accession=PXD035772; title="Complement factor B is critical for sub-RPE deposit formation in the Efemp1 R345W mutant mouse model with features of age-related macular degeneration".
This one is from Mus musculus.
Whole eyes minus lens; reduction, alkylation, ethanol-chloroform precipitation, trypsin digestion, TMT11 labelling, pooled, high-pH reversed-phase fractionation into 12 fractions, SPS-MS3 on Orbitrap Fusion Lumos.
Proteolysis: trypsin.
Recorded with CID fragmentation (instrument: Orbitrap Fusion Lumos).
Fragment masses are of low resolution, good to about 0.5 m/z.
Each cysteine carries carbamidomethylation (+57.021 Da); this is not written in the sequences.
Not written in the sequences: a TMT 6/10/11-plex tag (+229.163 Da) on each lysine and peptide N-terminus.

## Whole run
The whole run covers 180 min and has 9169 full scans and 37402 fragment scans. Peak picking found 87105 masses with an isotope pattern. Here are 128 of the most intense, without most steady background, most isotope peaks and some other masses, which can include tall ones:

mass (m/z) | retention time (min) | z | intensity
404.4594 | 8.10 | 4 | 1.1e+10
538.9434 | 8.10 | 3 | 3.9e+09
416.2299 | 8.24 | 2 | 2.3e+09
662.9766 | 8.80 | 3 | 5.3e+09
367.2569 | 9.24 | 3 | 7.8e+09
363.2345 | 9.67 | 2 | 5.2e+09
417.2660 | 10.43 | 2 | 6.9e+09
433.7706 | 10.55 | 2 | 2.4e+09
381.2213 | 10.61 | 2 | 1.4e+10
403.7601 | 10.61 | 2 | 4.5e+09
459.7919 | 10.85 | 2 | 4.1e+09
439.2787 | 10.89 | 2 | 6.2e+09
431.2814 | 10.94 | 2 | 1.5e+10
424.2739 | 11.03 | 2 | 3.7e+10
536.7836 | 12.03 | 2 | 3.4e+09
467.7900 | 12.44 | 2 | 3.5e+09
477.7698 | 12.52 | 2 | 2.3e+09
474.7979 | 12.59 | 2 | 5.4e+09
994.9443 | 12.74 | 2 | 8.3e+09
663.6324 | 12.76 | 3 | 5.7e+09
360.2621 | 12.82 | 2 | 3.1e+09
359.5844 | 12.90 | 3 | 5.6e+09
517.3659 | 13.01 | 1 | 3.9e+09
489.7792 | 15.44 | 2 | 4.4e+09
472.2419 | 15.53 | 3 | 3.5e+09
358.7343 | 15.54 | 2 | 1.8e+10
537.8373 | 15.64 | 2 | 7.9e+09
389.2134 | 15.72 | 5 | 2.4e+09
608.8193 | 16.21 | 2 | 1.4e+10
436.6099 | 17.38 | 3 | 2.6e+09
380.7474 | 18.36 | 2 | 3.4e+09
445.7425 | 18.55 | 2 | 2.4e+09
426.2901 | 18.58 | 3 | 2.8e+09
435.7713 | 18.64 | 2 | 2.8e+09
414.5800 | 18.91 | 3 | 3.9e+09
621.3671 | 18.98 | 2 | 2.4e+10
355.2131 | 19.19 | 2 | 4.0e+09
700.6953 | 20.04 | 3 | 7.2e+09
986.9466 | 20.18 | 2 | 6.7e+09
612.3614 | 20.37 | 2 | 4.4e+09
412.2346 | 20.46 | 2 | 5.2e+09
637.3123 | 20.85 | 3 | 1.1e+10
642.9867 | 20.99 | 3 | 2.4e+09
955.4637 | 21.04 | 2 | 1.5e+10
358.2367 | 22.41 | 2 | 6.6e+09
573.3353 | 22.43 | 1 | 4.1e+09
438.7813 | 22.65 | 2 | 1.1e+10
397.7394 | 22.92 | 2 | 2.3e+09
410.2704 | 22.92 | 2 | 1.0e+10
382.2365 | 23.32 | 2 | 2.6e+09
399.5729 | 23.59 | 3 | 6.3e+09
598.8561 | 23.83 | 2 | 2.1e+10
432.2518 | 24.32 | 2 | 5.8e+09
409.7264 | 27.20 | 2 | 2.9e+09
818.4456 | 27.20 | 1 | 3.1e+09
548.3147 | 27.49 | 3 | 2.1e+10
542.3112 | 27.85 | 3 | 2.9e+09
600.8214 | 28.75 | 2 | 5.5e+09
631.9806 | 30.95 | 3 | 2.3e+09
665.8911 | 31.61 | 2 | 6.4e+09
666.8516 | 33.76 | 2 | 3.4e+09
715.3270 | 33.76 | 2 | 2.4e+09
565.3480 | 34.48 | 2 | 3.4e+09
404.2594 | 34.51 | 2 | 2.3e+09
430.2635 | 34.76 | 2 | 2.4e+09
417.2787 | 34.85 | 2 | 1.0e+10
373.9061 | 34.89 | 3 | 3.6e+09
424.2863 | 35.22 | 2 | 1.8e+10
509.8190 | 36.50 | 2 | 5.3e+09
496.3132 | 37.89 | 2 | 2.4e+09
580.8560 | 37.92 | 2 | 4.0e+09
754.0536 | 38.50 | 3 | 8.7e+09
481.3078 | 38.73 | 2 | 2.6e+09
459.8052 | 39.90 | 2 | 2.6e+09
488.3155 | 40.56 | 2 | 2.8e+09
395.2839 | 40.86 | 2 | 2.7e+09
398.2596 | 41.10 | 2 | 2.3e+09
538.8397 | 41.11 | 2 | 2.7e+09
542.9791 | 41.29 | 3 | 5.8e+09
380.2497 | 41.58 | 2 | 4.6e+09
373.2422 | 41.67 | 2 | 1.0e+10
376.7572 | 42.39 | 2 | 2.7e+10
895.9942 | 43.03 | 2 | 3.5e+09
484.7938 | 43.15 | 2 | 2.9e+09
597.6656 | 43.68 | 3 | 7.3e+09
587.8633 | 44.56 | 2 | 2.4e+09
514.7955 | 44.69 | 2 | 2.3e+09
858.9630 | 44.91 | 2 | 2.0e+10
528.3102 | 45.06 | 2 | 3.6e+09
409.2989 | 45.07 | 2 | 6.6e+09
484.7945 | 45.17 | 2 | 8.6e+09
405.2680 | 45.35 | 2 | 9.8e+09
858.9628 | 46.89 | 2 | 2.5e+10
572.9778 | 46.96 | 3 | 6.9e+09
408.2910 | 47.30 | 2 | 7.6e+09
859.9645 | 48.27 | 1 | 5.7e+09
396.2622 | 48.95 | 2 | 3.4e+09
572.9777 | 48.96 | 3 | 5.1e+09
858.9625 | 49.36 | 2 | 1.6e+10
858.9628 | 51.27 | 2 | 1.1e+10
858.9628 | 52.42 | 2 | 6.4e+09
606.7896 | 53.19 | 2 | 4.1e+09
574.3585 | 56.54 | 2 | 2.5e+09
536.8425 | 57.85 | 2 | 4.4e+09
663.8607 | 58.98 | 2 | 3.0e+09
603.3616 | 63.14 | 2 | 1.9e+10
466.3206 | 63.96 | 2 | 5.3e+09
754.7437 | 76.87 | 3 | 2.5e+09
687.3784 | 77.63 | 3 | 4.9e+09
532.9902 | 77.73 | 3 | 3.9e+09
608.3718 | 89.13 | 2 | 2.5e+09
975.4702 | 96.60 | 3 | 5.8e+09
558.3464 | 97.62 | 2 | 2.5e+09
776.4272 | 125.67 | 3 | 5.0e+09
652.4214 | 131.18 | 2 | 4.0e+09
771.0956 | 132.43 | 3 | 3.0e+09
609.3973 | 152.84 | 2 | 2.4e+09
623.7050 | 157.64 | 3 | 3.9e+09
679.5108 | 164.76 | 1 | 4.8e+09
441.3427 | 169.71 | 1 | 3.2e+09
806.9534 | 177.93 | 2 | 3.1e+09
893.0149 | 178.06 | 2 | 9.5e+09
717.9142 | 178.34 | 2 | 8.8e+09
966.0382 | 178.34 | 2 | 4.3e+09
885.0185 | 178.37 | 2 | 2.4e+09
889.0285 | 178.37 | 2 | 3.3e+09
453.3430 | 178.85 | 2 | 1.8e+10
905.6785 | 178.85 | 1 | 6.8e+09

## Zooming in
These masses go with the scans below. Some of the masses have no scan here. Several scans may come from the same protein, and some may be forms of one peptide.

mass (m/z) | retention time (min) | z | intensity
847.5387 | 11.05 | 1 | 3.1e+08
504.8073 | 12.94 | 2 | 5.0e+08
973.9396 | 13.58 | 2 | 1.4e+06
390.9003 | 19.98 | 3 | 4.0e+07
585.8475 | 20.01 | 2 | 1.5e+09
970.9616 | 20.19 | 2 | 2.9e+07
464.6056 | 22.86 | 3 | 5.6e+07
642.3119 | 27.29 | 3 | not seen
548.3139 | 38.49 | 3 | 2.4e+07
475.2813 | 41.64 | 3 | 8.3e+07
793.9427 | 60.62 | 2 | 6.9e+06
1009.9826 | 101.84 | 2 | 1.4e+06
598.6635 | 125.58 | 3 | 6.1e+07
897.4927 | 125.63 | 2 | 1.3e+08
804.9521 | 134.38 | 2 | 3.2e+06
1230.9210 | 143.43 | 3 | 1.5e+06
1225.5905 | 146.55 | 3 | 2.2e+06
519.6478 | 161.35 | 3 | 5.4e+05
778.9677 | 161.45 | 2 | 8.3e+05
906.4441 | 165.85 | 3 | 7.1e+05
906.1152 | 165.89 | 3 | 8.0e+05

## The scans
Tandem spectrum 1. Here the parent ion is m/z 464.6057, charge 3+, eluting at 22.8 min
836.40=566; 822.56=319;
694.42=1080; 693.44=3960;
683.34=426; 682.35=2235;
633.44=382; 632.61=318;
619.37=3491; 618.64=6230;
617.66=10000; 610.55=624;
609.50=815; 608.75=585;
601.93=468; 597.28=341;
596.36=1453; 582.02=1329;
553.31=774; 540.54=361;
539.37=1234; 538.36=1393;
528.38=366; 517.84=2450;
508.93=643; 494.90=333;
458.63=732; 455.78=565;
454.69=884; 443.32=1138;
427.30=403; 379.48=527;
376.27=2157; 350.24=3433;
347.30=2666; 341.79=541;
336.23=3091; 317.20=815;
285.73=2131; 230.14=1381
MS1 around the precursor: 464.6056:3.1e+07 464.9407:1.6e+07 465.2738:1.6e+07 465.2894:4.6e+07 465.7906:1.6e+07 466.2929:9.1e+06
Matched peaks:
- 376.27: y1
- 539.37: y2
- 596.36: y3
- 693.44: y4
- 347.30: y4 2+
- 822.56: y5
- 538.36: y7 2+
- 317.20: b1
- 285.73: b3 2+
- 350.24: b4 2+
- 427.30: b6 2+
- 508.93: b7 2+
- 553.31: b3-NH3
- 682.35: b4-NH3
- 836.40: b6-NH3
- 458.63: parent-H2O 3+
- 540.54: y2 isotope
- 597.28: y3 isotope
- 683.34: b4-NH3 isotope
- 694.42: y4 isotope
Suggested sequence: SPREPGYK
ID confidence: very strong, 99%
From: Thyroid hormone receptor-associated protein 3 (Thrap3, Q569Z6)

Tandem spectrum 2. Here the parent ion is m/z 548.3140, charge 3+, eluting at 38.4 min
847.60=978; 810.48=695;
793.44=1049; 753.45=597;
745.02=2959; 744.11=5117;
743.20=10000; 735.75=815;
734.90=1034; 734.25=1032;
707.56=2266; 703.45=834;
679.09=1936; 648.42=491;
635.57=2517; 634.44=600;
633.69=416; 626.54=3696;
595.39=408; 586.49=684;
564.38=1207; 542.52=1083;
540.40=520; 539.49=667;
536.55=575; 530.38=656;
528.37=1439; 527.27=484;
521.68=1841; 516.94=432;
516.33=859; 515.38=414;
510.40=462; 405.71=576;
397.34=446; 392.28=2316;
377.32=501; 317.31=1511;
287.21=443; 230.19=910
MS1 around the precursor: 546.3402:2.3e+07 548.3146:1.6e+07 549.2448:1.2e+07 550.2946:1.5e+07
Matched peaks: -
Suggested sequence: unidentified

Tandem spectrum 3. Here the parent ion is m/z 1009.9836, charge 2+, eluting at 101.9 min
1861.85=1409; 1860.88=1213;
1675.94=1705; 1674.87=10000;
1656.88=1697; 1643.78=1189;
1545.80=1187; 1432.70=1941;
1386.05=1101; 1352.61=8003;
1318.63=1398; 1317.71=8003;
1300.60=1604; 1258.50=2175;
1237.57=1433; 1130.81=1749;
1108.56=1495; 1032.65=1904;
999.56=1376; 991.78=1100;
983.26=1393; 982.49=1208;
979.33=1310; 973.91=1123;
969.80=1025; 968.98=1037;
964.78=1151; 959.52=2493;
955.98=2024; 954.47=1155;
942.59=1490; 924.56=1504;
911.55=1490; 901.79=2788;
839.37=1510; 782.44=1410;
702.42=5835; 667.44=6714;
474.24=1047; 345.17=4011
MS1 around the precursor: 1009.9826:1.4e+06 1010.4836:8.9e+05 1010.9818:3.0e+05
Matched peaks:
- 667.44: y3
- 782.44: y4
- 911.55: y5
- 1317.71: y8
- 1432.70: y9
- 1545.80: y10
- 1674.87: y11
- 345.17: b1
- 474.24: b2
- 702.42: b4
- 1108.56: b7
- 1237.57: b8
- 1352.61: b9
- 1643.78: b11
- 1300.60: y8-NH3
- 1656.88: y11-H2O
- 1318.63: y8 isotope
- 1675.94: y11 isotope
Suggested sequence: N(deam)EIDNYEEDYQK
ID confidence: very strong, 98%
From: Spectrin beta chain, non-erythrocytic 1 (Sptbn1, Q62261)

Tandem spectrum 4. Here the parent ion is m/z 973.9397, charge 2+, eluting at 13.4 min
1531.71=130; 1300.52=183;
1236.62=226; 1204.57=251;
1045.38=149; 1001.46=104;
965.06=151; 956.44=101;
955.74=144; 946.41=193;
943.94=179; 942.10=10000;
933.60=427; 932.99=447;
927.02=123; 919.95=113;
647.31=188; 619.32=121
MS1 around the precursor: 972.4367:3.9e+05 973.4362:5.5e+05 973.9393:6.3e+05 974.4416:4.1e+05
Matched peaks:
- 647.31: b5
- 946.41: b8
- 1204.57: b11
Suggested sequence: GESGSP(ox)GENGSP(ox)GPM(ox)GPR
ID confidence: very weak, 20%
Other candidates: GESGSP(ox)GENGSP(ox)GPMGP(ox)R, very weak, 5%; GESGSP(ox)GENGSP(ox)GP(ox)MGPR, very weak, 5%
From: Collagen alpha-1(II) chain (Col2a1, P28481), if the peptide is right

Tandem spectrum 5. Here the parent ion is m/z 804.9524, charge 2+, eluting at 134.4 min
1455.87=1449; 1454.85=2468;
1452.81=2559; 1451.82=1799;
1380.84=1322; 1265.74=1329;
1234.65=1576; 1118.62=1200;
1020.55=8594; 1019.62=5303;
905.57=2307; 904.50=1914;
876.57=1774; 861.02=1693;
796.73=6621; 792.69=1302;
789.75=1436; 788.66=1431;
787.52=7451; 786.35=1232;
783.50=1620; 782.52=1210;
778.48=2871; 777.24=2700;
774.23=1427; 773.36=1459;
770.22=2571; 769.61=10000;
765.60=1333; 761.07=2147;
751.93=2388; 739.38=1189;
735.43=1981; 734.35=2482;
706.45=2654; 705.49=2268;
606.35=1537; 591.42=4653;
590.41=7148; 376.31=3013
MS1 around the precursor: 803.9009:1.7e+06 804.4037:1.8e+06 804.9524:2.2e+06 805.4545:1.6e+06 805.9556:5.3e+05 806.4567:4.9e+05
Matched peaks:
- 376.31: y1
- 590.41: y3
- 705.49: y4
- 606.35: b3
- 734.35: b4
- 904.50: b6
- 1019.62: b7
- 706.45: a4
- 787.52: y5-NH3 or b5-H2O
Suggested sequence: DFNQAVDTLK
ID confidence: very strong, 98%
From: Intraflagellar transport protein 88 homolog (Ift88, Q61371)

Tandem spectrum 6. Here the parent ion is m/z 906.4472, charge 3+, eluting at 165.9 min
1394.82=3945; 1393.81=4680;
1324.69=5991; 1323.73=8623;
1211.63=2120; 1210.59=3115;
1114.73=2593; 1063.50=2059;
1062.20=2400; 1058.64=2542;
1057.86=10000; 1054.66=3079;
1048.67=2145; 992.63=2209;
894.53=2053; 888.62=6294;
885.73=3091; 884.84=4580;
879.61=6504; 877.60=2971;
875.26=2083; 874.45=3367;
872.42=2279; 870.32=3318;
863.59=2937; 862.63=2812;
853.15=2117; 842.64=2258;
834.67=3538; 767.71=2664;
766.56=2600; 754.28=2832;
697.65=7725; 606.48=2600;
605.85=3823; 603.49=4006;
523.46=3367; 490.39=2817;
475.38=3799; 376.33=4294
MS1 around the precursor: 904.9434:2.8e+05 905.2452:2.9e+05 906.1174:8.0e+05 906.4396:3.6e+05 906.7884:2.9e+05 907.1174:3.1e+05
Matched peaks: -
Suggested sequence: unassigned

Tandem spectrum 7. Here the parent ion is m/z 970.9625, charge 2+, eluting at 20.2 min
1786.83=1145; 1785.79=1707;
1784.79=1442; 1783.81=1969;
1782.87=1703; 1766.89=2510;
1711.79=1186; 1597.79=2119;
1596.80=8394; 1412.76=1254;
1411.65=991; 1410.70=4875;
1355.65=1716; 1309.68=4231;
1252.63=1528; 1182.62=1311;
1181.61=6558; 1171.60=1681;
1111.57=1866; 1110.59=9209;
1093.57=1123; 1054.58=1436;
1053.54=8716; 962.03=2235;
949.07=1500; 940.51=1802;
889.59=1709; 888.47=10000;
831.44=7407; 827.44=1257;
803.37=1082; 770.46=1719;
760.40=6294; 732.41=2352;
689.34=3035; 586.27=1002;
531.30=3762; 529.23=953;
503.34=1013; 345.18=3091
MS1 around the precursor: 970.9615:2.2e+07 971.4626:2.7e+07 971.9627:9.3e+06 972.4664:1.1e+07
Matched peaks:
- 529.23: y5
- 586.27: y6
- 770.46: y8
- 827.44: y9
- 940.51: y10
- 1053.54: y11
- 1110.59: y12
- 1181.61: y13
- 1252.63: y14
- 1309.68: y15
- 1410.70: y16
- 1596.80: y18
- 345.18: b1
- 531.30: b3
- 689.34: b5
- 760.40: b6
- 831.44: b7
- 888.47: b8
- 1171.60: b11
- 1355.65: b13
- 1412.76: b14
- 1766.89: b18
- 1093.57: y12-NH3
- 503.34: a3
- 732.41: a6
- 803.37: a7
- 962.03: parent-H2O 2+
- 889.59: b8 isotope
- 1054.58: y11 isotope
- 1111.57: y12 isotope
- 1182.62: y13 isotope
- 1411.65: y16 isotope
- 1597.79: y18 isotope
Suggested sequence: DGETGAAGP(ox)P(ox)GPSGPAGER
ID confidence: strong, 90%
From: Collagen alpha-1(II) chain (Col2a1, P28481)

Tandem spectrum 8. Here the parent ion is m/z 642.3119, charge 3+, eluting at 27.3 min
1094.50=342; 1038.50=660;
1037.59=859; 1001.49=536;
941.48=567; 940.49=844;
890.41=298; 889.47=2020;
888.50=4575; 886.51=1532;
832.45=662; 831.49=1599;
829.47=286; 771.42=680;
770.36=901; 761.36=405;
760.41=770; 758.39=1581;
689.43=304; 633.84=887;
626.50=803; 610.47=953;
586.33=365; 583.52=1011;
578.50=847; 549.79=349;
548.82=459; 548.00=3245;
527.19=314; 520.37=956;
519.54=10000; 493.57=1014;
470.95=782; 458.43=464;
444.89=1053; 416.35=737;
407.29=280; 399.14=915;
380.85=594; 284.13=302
Matched peaks:
- 586.33: y6
- 770.36: y8
- 940.49: y10
- 470.95: y10 2+
- 1037.59: y11
- 519.54: y11 2+
- 1094.50: y12
- 548.00: y12 2+
- 583.52: y13 2+
- 689.43: b5
- 760.41: b6
- 831.49: b7
- 888.50: b8
- 444.89: b8 2+
- 493.57: b9 2+
- 578.50: b11 2+
- 761.36: b6 isotope
- 832.45: b7 isotope
- 889.47: b8 isotope
- 941.48: y10 isotope
- 1038.50: y11 isotope
Suggested sequence: DGETGAAGPP(ox)GPSGPAGER
ID confidence: weak, 40%
From: Collagen alpha-1(II) chain (Col2a1, P28481), if the peptide is right

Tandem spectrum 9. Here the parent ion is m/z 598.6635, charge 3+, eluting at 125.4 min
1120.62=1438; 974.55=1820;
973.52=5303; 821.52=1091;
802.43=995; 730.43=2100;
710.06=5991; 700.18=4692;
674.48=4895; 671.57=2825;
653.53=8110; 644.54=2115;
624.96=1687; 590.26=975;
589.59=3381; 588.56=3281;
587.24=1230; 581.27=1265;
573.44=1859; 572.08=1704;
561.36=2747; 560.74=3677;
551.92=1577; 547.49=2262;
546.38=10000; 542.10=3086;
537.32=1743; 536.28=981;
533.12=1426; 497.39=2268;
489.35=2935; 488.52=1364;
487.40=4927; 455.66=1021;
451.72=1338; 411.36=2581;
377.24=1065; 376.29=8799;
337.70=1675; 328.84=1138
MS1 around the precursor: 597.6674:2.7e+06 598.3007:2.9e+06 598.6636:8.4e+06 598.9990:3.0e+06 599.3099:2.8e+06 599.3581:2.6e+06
Matched peaks:
- 376.29: y1
- 489.35: y2
- 546.38: y3
- 674.48: y4
- 337.70: y4 2+
- 821.52: y5
- 411.36: y5 2+
- 533.12: y8 2+
- 730.43: b5
- 451.72: b7 2+
- 973.52: b8
- 487.40: b8 2+
- 1120.62: b9
- 560.74: b9 2+
- 624.96: b10 2+
- 653.53: b11 2+
- 710.06: b12 2+
- 551.92: b9-H2O 2+
- 644.54: b11-H2O 2+
- 377.24: y1 isotope
- 547.49: y3 isotope
- 974.55: b8 isotope
Suggested sequence: NSGIEN(deam)GAFQGLK
ID confidence: strong, 85%
From: Decorin (Dcn, P28654)

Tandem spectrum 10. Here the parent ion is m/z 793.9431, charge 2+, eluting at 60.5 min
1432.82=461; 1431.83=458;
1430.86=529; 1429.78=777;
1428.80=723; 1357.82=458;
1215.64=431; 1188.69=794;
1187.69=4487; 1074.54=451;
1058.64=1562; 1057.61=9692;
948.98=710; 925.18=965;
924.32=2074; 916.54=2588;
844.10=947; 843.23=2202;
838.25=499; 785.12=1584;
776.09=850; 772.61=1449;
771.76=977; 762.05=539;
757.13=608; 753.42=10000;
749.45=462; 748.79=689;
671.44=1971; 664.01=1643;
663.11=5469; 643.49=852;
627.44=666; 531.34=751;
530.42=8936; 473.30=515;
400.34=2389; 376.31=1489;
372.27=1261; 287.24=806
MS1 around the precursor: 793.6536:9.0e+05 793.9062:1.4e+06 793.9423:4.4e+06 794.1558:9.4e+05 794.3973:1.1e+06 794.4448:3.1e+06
Matched peaks:
- 376.31: y1
- 473.30: y2
- 530.42: y3
- 916.54: y7
- 1074.54: y9
- 1187.69: y10
- 287.24: b1
- 400.34: b2
- 671.44: b5
- 1057.61: b9
- 627.44: y4-H2O
- 372.27: a2
- 643.49: a5
- 785.12: parent-H2O 2+
- 531.34: y3 isotope
- 1058.64: b9 isotope
- 1188.69: y10 isotope
Suggested sequence: GLP(ox)GTP(ox)GTDGPK
ID confidence: moderate, 75%
From: Collagen alpha-1(II) chain (Col2a1, P28481), if the peptide is right

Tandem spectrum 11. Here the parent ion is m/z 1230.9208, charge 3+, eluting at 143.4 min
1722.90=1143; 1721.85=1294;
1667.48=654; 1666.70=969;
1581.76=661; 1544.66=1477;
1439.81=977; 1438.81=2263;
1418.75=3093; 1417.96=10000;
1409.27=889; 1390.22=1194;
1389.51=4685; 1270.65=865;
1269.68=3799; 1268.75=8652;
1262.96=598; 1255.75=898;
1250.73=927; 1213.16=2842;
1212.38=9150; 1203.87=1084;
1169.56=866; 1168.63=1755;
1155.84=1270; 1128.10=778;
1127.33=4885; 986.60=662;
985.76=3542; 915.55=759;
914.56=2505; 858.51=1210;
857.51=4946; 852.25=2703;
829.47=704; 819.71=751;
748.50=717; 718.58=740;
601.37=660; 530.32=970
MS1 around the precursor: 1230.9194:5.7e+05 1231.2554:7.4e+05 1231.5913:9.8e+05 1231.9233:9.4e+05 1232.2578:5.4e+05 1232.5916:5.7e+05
Matched peaks:
- 530.32: y5
- 601.37: y6
- 748.50: y7
- 718.58: y14 2+
- 852.25: y17 2+
- 985.76: y20 2+
- 1127.33: y23 2+
- 1155.84: y24 2+
- 1212.38: y25 2+
- 1255.75: y26 2+
- 1389.51: y29 2+
- 1417.96: y30 2+
- 1544.66: y33 2+
- 857.51: b7
- 914.56: b8
- 1268.75: b12
- 1438.81: b14
- 1721.85: b17
- 1666.70: b34 2+
- 1250.73: b12-H2O
- 829.47: a7
- 858.51: b7 isotope
- 915.55: b8 isotope
- 1269.68: b12 isotope
- 1439.81: b14 isotope
- 1722.90: b17 isotope
Suggested sequence: SGETGPVGPP(ox)GSP(ox)GP(ox)P(ox)GPP(ox)GPP(ox)GP(ox)GIDMSAFAGLGQR
ID confidence: very weak, 15%
Other candidates: SGETGPVGPP(ox)GSP(ox)GP(ox)P(ox)GPP(ox)GPP(ox)GPGIDM(ox)SAFAGLGQR, very weak, 10%
From: Collagen alpha-1(II) chain (Col2a1, P28481), if the peptide is right

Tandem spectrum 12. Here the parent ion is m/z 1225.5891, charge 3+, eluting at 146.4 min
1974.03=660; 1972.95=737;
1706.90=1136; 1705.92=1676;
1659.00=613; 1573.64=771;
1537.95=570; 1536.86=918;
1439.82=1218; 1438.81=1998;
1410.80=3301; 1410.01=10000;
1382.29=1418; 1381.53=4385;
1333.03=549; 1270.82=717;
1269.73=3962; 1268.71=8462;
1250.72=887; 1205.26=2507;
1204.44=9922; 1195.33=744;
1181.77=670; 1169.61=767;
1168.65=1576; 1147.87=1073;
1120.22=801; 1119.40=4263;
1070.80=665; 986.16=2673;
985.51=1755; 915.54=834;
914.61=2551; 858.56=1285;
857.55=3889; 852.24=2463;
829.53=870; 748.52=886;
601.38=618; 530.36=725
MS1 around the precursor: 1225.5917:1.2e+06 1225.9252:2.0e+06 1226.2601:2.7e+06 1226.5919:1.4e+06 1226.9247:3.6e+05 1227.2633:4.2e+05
Matched peaks:
- 530.36: y5
- 601.38: y6
- 748.52: y7
- 852.24: y17 2+
- 985.51: y20 2+
- 1070.80: y22 2+
- 1119.40: y23 2+
- 1147.87: y24 2+
- 1204.44: y25 2+
- 1333.03: y28 2+
- 1381.53: y29 2+
- 1410.01: y30 2+
- 857.55: b7
- 914.61: b8
- 1181.77: b11
- 1268.71: b12
- 1438.81: b14
- 1705.92: b17
- 1972.95: b20
- 1573.64: b32 2+
- 1195.33: y25-H2O 2+
- 1250.72: b12-H2O
- 829.53: a7
- 858.56: b7 isotope
- 915.54: b8 isotope
- 1269.73: b12 isotope
- 1439.82: b14 isotope
- 1706.90: b17 isotope
- 1974.03: b20 isotope
Suggested sequence: SGETGPVGPP(ox)GSP(ox)GPP(ox)GPP(ox)GPP(ox)GP(ox)GIDMSAFAGLGQR
ID confidence: very weak, 10%
Other candidates: SGETGPVGPP(ox)GSP(ox)GPP(ox)GPP(ox)GPP(ox)GPGIDM(ox)SAFAGLGQR, very weak, 10%; SGETGPVGPP(ox)GSP(ox)GPP(ox)GPP(ox)GPPGP(ox)GIDM(ox)SAFAGLGQR, very weak, 10%
From: Collagen alpha-1(II) chain (Col2a1, P28481), if the peptide is right

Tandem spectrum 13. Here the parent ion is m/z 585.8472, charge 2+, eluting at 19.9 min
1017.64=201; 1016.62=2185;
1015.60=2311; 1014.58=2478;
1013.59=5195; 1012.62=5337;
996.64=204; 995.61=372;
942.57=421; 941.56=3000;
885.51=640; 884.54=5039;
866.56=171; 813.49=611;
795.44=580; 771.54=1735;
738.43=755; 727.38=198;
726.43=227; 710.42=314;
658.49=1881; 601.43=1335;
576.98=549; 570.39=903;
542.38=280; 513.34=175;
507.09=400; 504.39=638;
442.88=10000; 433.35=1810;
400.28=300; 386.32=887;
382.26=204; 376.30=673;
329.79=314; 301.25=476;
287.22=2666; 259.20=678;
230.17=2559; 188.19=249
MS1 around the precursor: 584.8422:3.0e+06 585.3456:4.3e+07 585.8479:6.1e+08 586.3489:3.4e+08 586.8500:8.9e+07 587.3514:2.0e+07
Matched peaks:
- 376.30: y1
- 433.35: y2
- 504.39: y3
- 601.43: y4
- 301.25: y4 2+
- 658.49: y5
- 329.79: y5 2+
- 771.54: y6
- 386.32: y6 2+
- 884.54: y7
- 442.88: y7 2+
- 287.22: b1
- 400.28: b2
- 513.34: b3
- 570.39: b4
- 738.43: b6
- 795.44: b7
- 866.56: y7-H2O
- 382.26: b2-H2O
- 259.20: a1
- 542.38: a4
- 710.42: a6
- 576.98: parent-H2O 2+
- 885.51: y7 isotope
Suggested sequence: GP(ox)P(ox)GPAGK
ID confidence: strong, 90%
From: Collagen alpha-1(II) chain (Col2a1, P28481) (or a close relative)

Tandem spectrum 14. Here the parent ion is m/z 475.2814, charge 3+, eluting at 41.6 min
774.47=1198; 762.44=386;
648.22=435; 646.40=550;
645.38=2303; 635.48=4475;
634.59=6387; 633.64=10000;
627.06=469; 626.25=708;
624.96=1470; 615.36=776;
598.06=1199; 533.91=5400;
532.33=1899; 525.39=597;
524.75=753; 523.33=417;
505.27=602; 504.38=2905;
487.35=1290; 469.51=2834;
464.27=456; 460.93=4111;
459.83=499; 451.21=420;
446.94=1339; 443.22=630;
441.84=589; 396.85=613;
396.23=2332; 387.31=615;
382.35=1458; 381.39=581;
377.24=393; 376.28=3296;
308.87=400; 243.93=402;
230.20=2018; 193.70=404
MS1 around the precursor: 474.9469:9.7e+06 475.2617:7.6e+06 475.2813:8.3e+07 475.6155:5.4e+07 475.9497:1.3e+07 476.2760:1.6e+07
Matched peaks:
- 376.28: y1
- 504.38: y2
- 633.64: y3
- 762.44: y4
- 193.70: b1 2+
- 396.23: b4 2+
- 460.93: b5 2+
- 524.75: b6 2+
- 487.35: y2-NH3
- 615.36: y3-H2O
- 532.33: b2-NH3
- 645.38: b3-NH3
- 774.47: b4-NH3
- 469.51: parent-H2O 3+
- 377.24: y1 isotope
- 505.27: y2 isotope
- 646.40: b3-NH3 isotope
Suggested sequence: RYLEEQK
ID confidence: very strong, 99%
From: Thyroid hormone receptor-associated protein 3 (Thrap3, Q569Z6)

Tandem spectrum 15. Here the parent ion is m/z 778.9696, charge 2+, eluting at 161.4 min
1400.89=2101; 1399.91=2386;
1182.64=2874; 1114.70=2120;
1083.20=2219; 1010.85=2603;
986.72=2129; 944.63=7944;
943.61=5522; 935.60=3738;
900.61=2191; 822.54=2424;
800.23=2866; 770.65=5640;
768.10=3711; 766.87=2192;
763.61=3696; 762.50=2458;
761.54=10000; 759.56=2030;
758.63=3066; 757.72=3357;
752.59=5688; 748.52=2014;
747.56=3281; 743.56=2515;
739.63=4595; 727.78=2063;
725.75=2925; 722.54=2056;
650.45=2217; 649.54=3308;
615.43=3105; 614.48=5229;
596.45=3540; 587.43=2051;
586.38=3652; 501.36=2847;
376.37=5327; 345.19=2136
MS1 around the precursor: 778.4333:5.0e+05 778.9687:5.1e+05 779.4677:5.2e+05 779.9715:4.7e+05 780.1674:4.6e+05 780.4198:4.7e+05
Matched peaks:
- 376.37: y1
- 943.61: y6
- 345.19: b1
- 501.36: b3
- 614.48: b4
- 596.45: b4-H2O
- 935.60: b7-H2O
- 586.38: a4 or y3-H2O
Suggested sequence: DVGLPLEVEK
ID confidence: strong, 90%
From: Krev interaction trapped protein 1 (Krit1, Q6S5J6)

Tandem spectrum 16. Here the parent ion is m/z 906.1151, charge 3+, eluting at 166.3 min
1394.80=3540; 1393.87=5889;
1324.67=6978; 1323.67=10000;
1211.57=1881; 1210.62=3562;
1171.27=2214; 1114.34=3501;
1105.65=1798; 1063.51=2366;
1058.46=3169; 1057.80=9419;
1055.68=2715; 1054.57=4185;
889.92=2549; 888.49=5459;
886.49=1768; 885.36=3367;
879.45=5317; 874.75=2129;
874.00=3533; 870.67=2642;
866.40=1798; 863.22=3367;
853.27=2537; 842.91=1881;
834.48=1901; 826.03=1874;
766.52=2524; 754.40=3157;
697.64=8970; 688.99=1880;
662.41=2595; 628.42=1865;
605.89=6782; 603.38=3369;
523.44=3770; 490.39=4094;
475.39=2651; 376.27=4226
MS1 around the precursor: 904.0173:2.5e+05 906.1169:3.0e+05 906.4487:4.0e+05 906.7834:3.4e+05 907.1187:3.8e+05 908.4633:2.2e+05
Matched peaks:
- 376.27: y1
- 490.39: y2
- 603.38: y3
- 766.52: y4
- 1054.57: y6
- 1393.87: y9
- 697.64: y9 2+
- 754.40: y10 2+
- 863.22: y12 2+
- 834.48: b5
- 1063.51: b8
- 1210.62: b9
- 605.89: b9 2+
- 1323.67: b10
- 662.41: b10 2+
- 1057.80: b16 2+
- 1114.34: b17 2+
- 1171.27: b18 2+
- 1055.68: y6 isotope
- 1211.57: b9 isotope
- 1324.67: b10 isotope
- 1394.80: y9 isotope
Suggested sequence: VSECEASAM(ox)LPLECQYLNK
ID confidence: very strong, 99%
From: Negative elongation factor A (Nelfa, Q8BG30)

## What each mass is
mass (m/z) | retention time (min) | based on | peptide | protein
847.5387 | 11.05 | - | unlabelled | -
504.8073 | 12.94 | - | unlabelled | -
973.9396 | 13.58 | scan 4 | GESGSP(ox)GENGSP(ox)GPM(ox)GPR (only a guess) | Col2a1, if the peptide is right
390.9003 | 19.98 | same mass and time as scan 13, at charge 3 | GP(ox)P(ox)GPAGK | Col2a1 (or a close relative)
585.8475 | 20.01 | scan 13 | GP(ox)P(ox)GPAGK | Col2a1 (or a close relative)
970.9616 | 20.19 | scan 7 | DGETGAAGP(ox)P(ox)GPSGPAGER | Col2a1
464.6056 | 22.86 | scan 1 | SPREPGYK | Thrap3
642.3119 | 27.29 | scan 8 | DGETGAAGPP(ox)GPSGPAGER (only a guess) | Col2a1, if the peptide is right
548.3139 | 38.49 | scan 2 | unlabelled | -
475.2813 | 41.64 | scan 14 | RYLEEQK | Thrap3
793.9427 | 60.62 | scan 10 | GLP(ox)GTP(ox)GTDGPK (uncertain) | Col2a1, if the peptide is right
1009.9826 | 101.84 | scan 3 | N(deam)EIDNYEEDYQK | Sptbn1
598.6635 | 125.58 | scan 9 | NSGIEN(deam)GAFQGLK | Dcn
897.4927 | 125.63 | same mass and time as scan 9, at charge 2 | NSGIEN(deam)GAFQGLK | Dcn
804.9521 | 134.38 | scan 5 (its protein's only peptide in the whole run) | DFNQAVDTLK | Ift88 (rests on one peptide)
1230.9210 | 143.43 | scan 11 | SGETGPVGPP(ox)GSP(ox)GP(ox)P(ox)GPP(ox)GPP(ox)GP(ox)GIDMSAFAGLGQR (only a guess) | Col2a1, if the peptide is right
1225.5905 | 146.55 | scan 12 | SGETGPVGPP(ox)GSP(ox)GPP(ox)GPP(ox)GPP(ox)GP(ox)GIDMSAFAGLGQR (only a guess) | Col2a1, if the peptide is right
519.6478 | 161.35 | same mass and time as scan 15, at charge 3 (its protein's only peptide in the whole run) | DVGLPLEVEK | Krit1 (rests on one peptide)
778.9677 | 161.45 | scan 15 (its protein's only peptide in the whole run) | DVGLPLEVEK | Krit1 (rests on one peptide)
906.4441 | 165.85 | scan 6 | unlabelled | -
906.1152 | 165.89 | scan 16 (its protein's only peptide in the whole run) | VSECEASAM(ox)LPLECQYLNK | Nelfa (rests on one peptide)

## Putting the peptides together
- Scans 1 and 14: 2 peptides of Thyroid hormone receptor-associated protein 3 (Thrap3, Q569Z6). These scans cover residues 347-353 and 695-702 of its 951 residues.
- Scans 7 and 13: 2 peptides of Collagen alpha-1(II) chain (Col2a1, P28481). These scans cover residues 243-250 and 635-653 of its 1487 residues. 1 of the peptides could also come from a close relative. Scans 4, 8, 10, 11 and 12 may belong here too.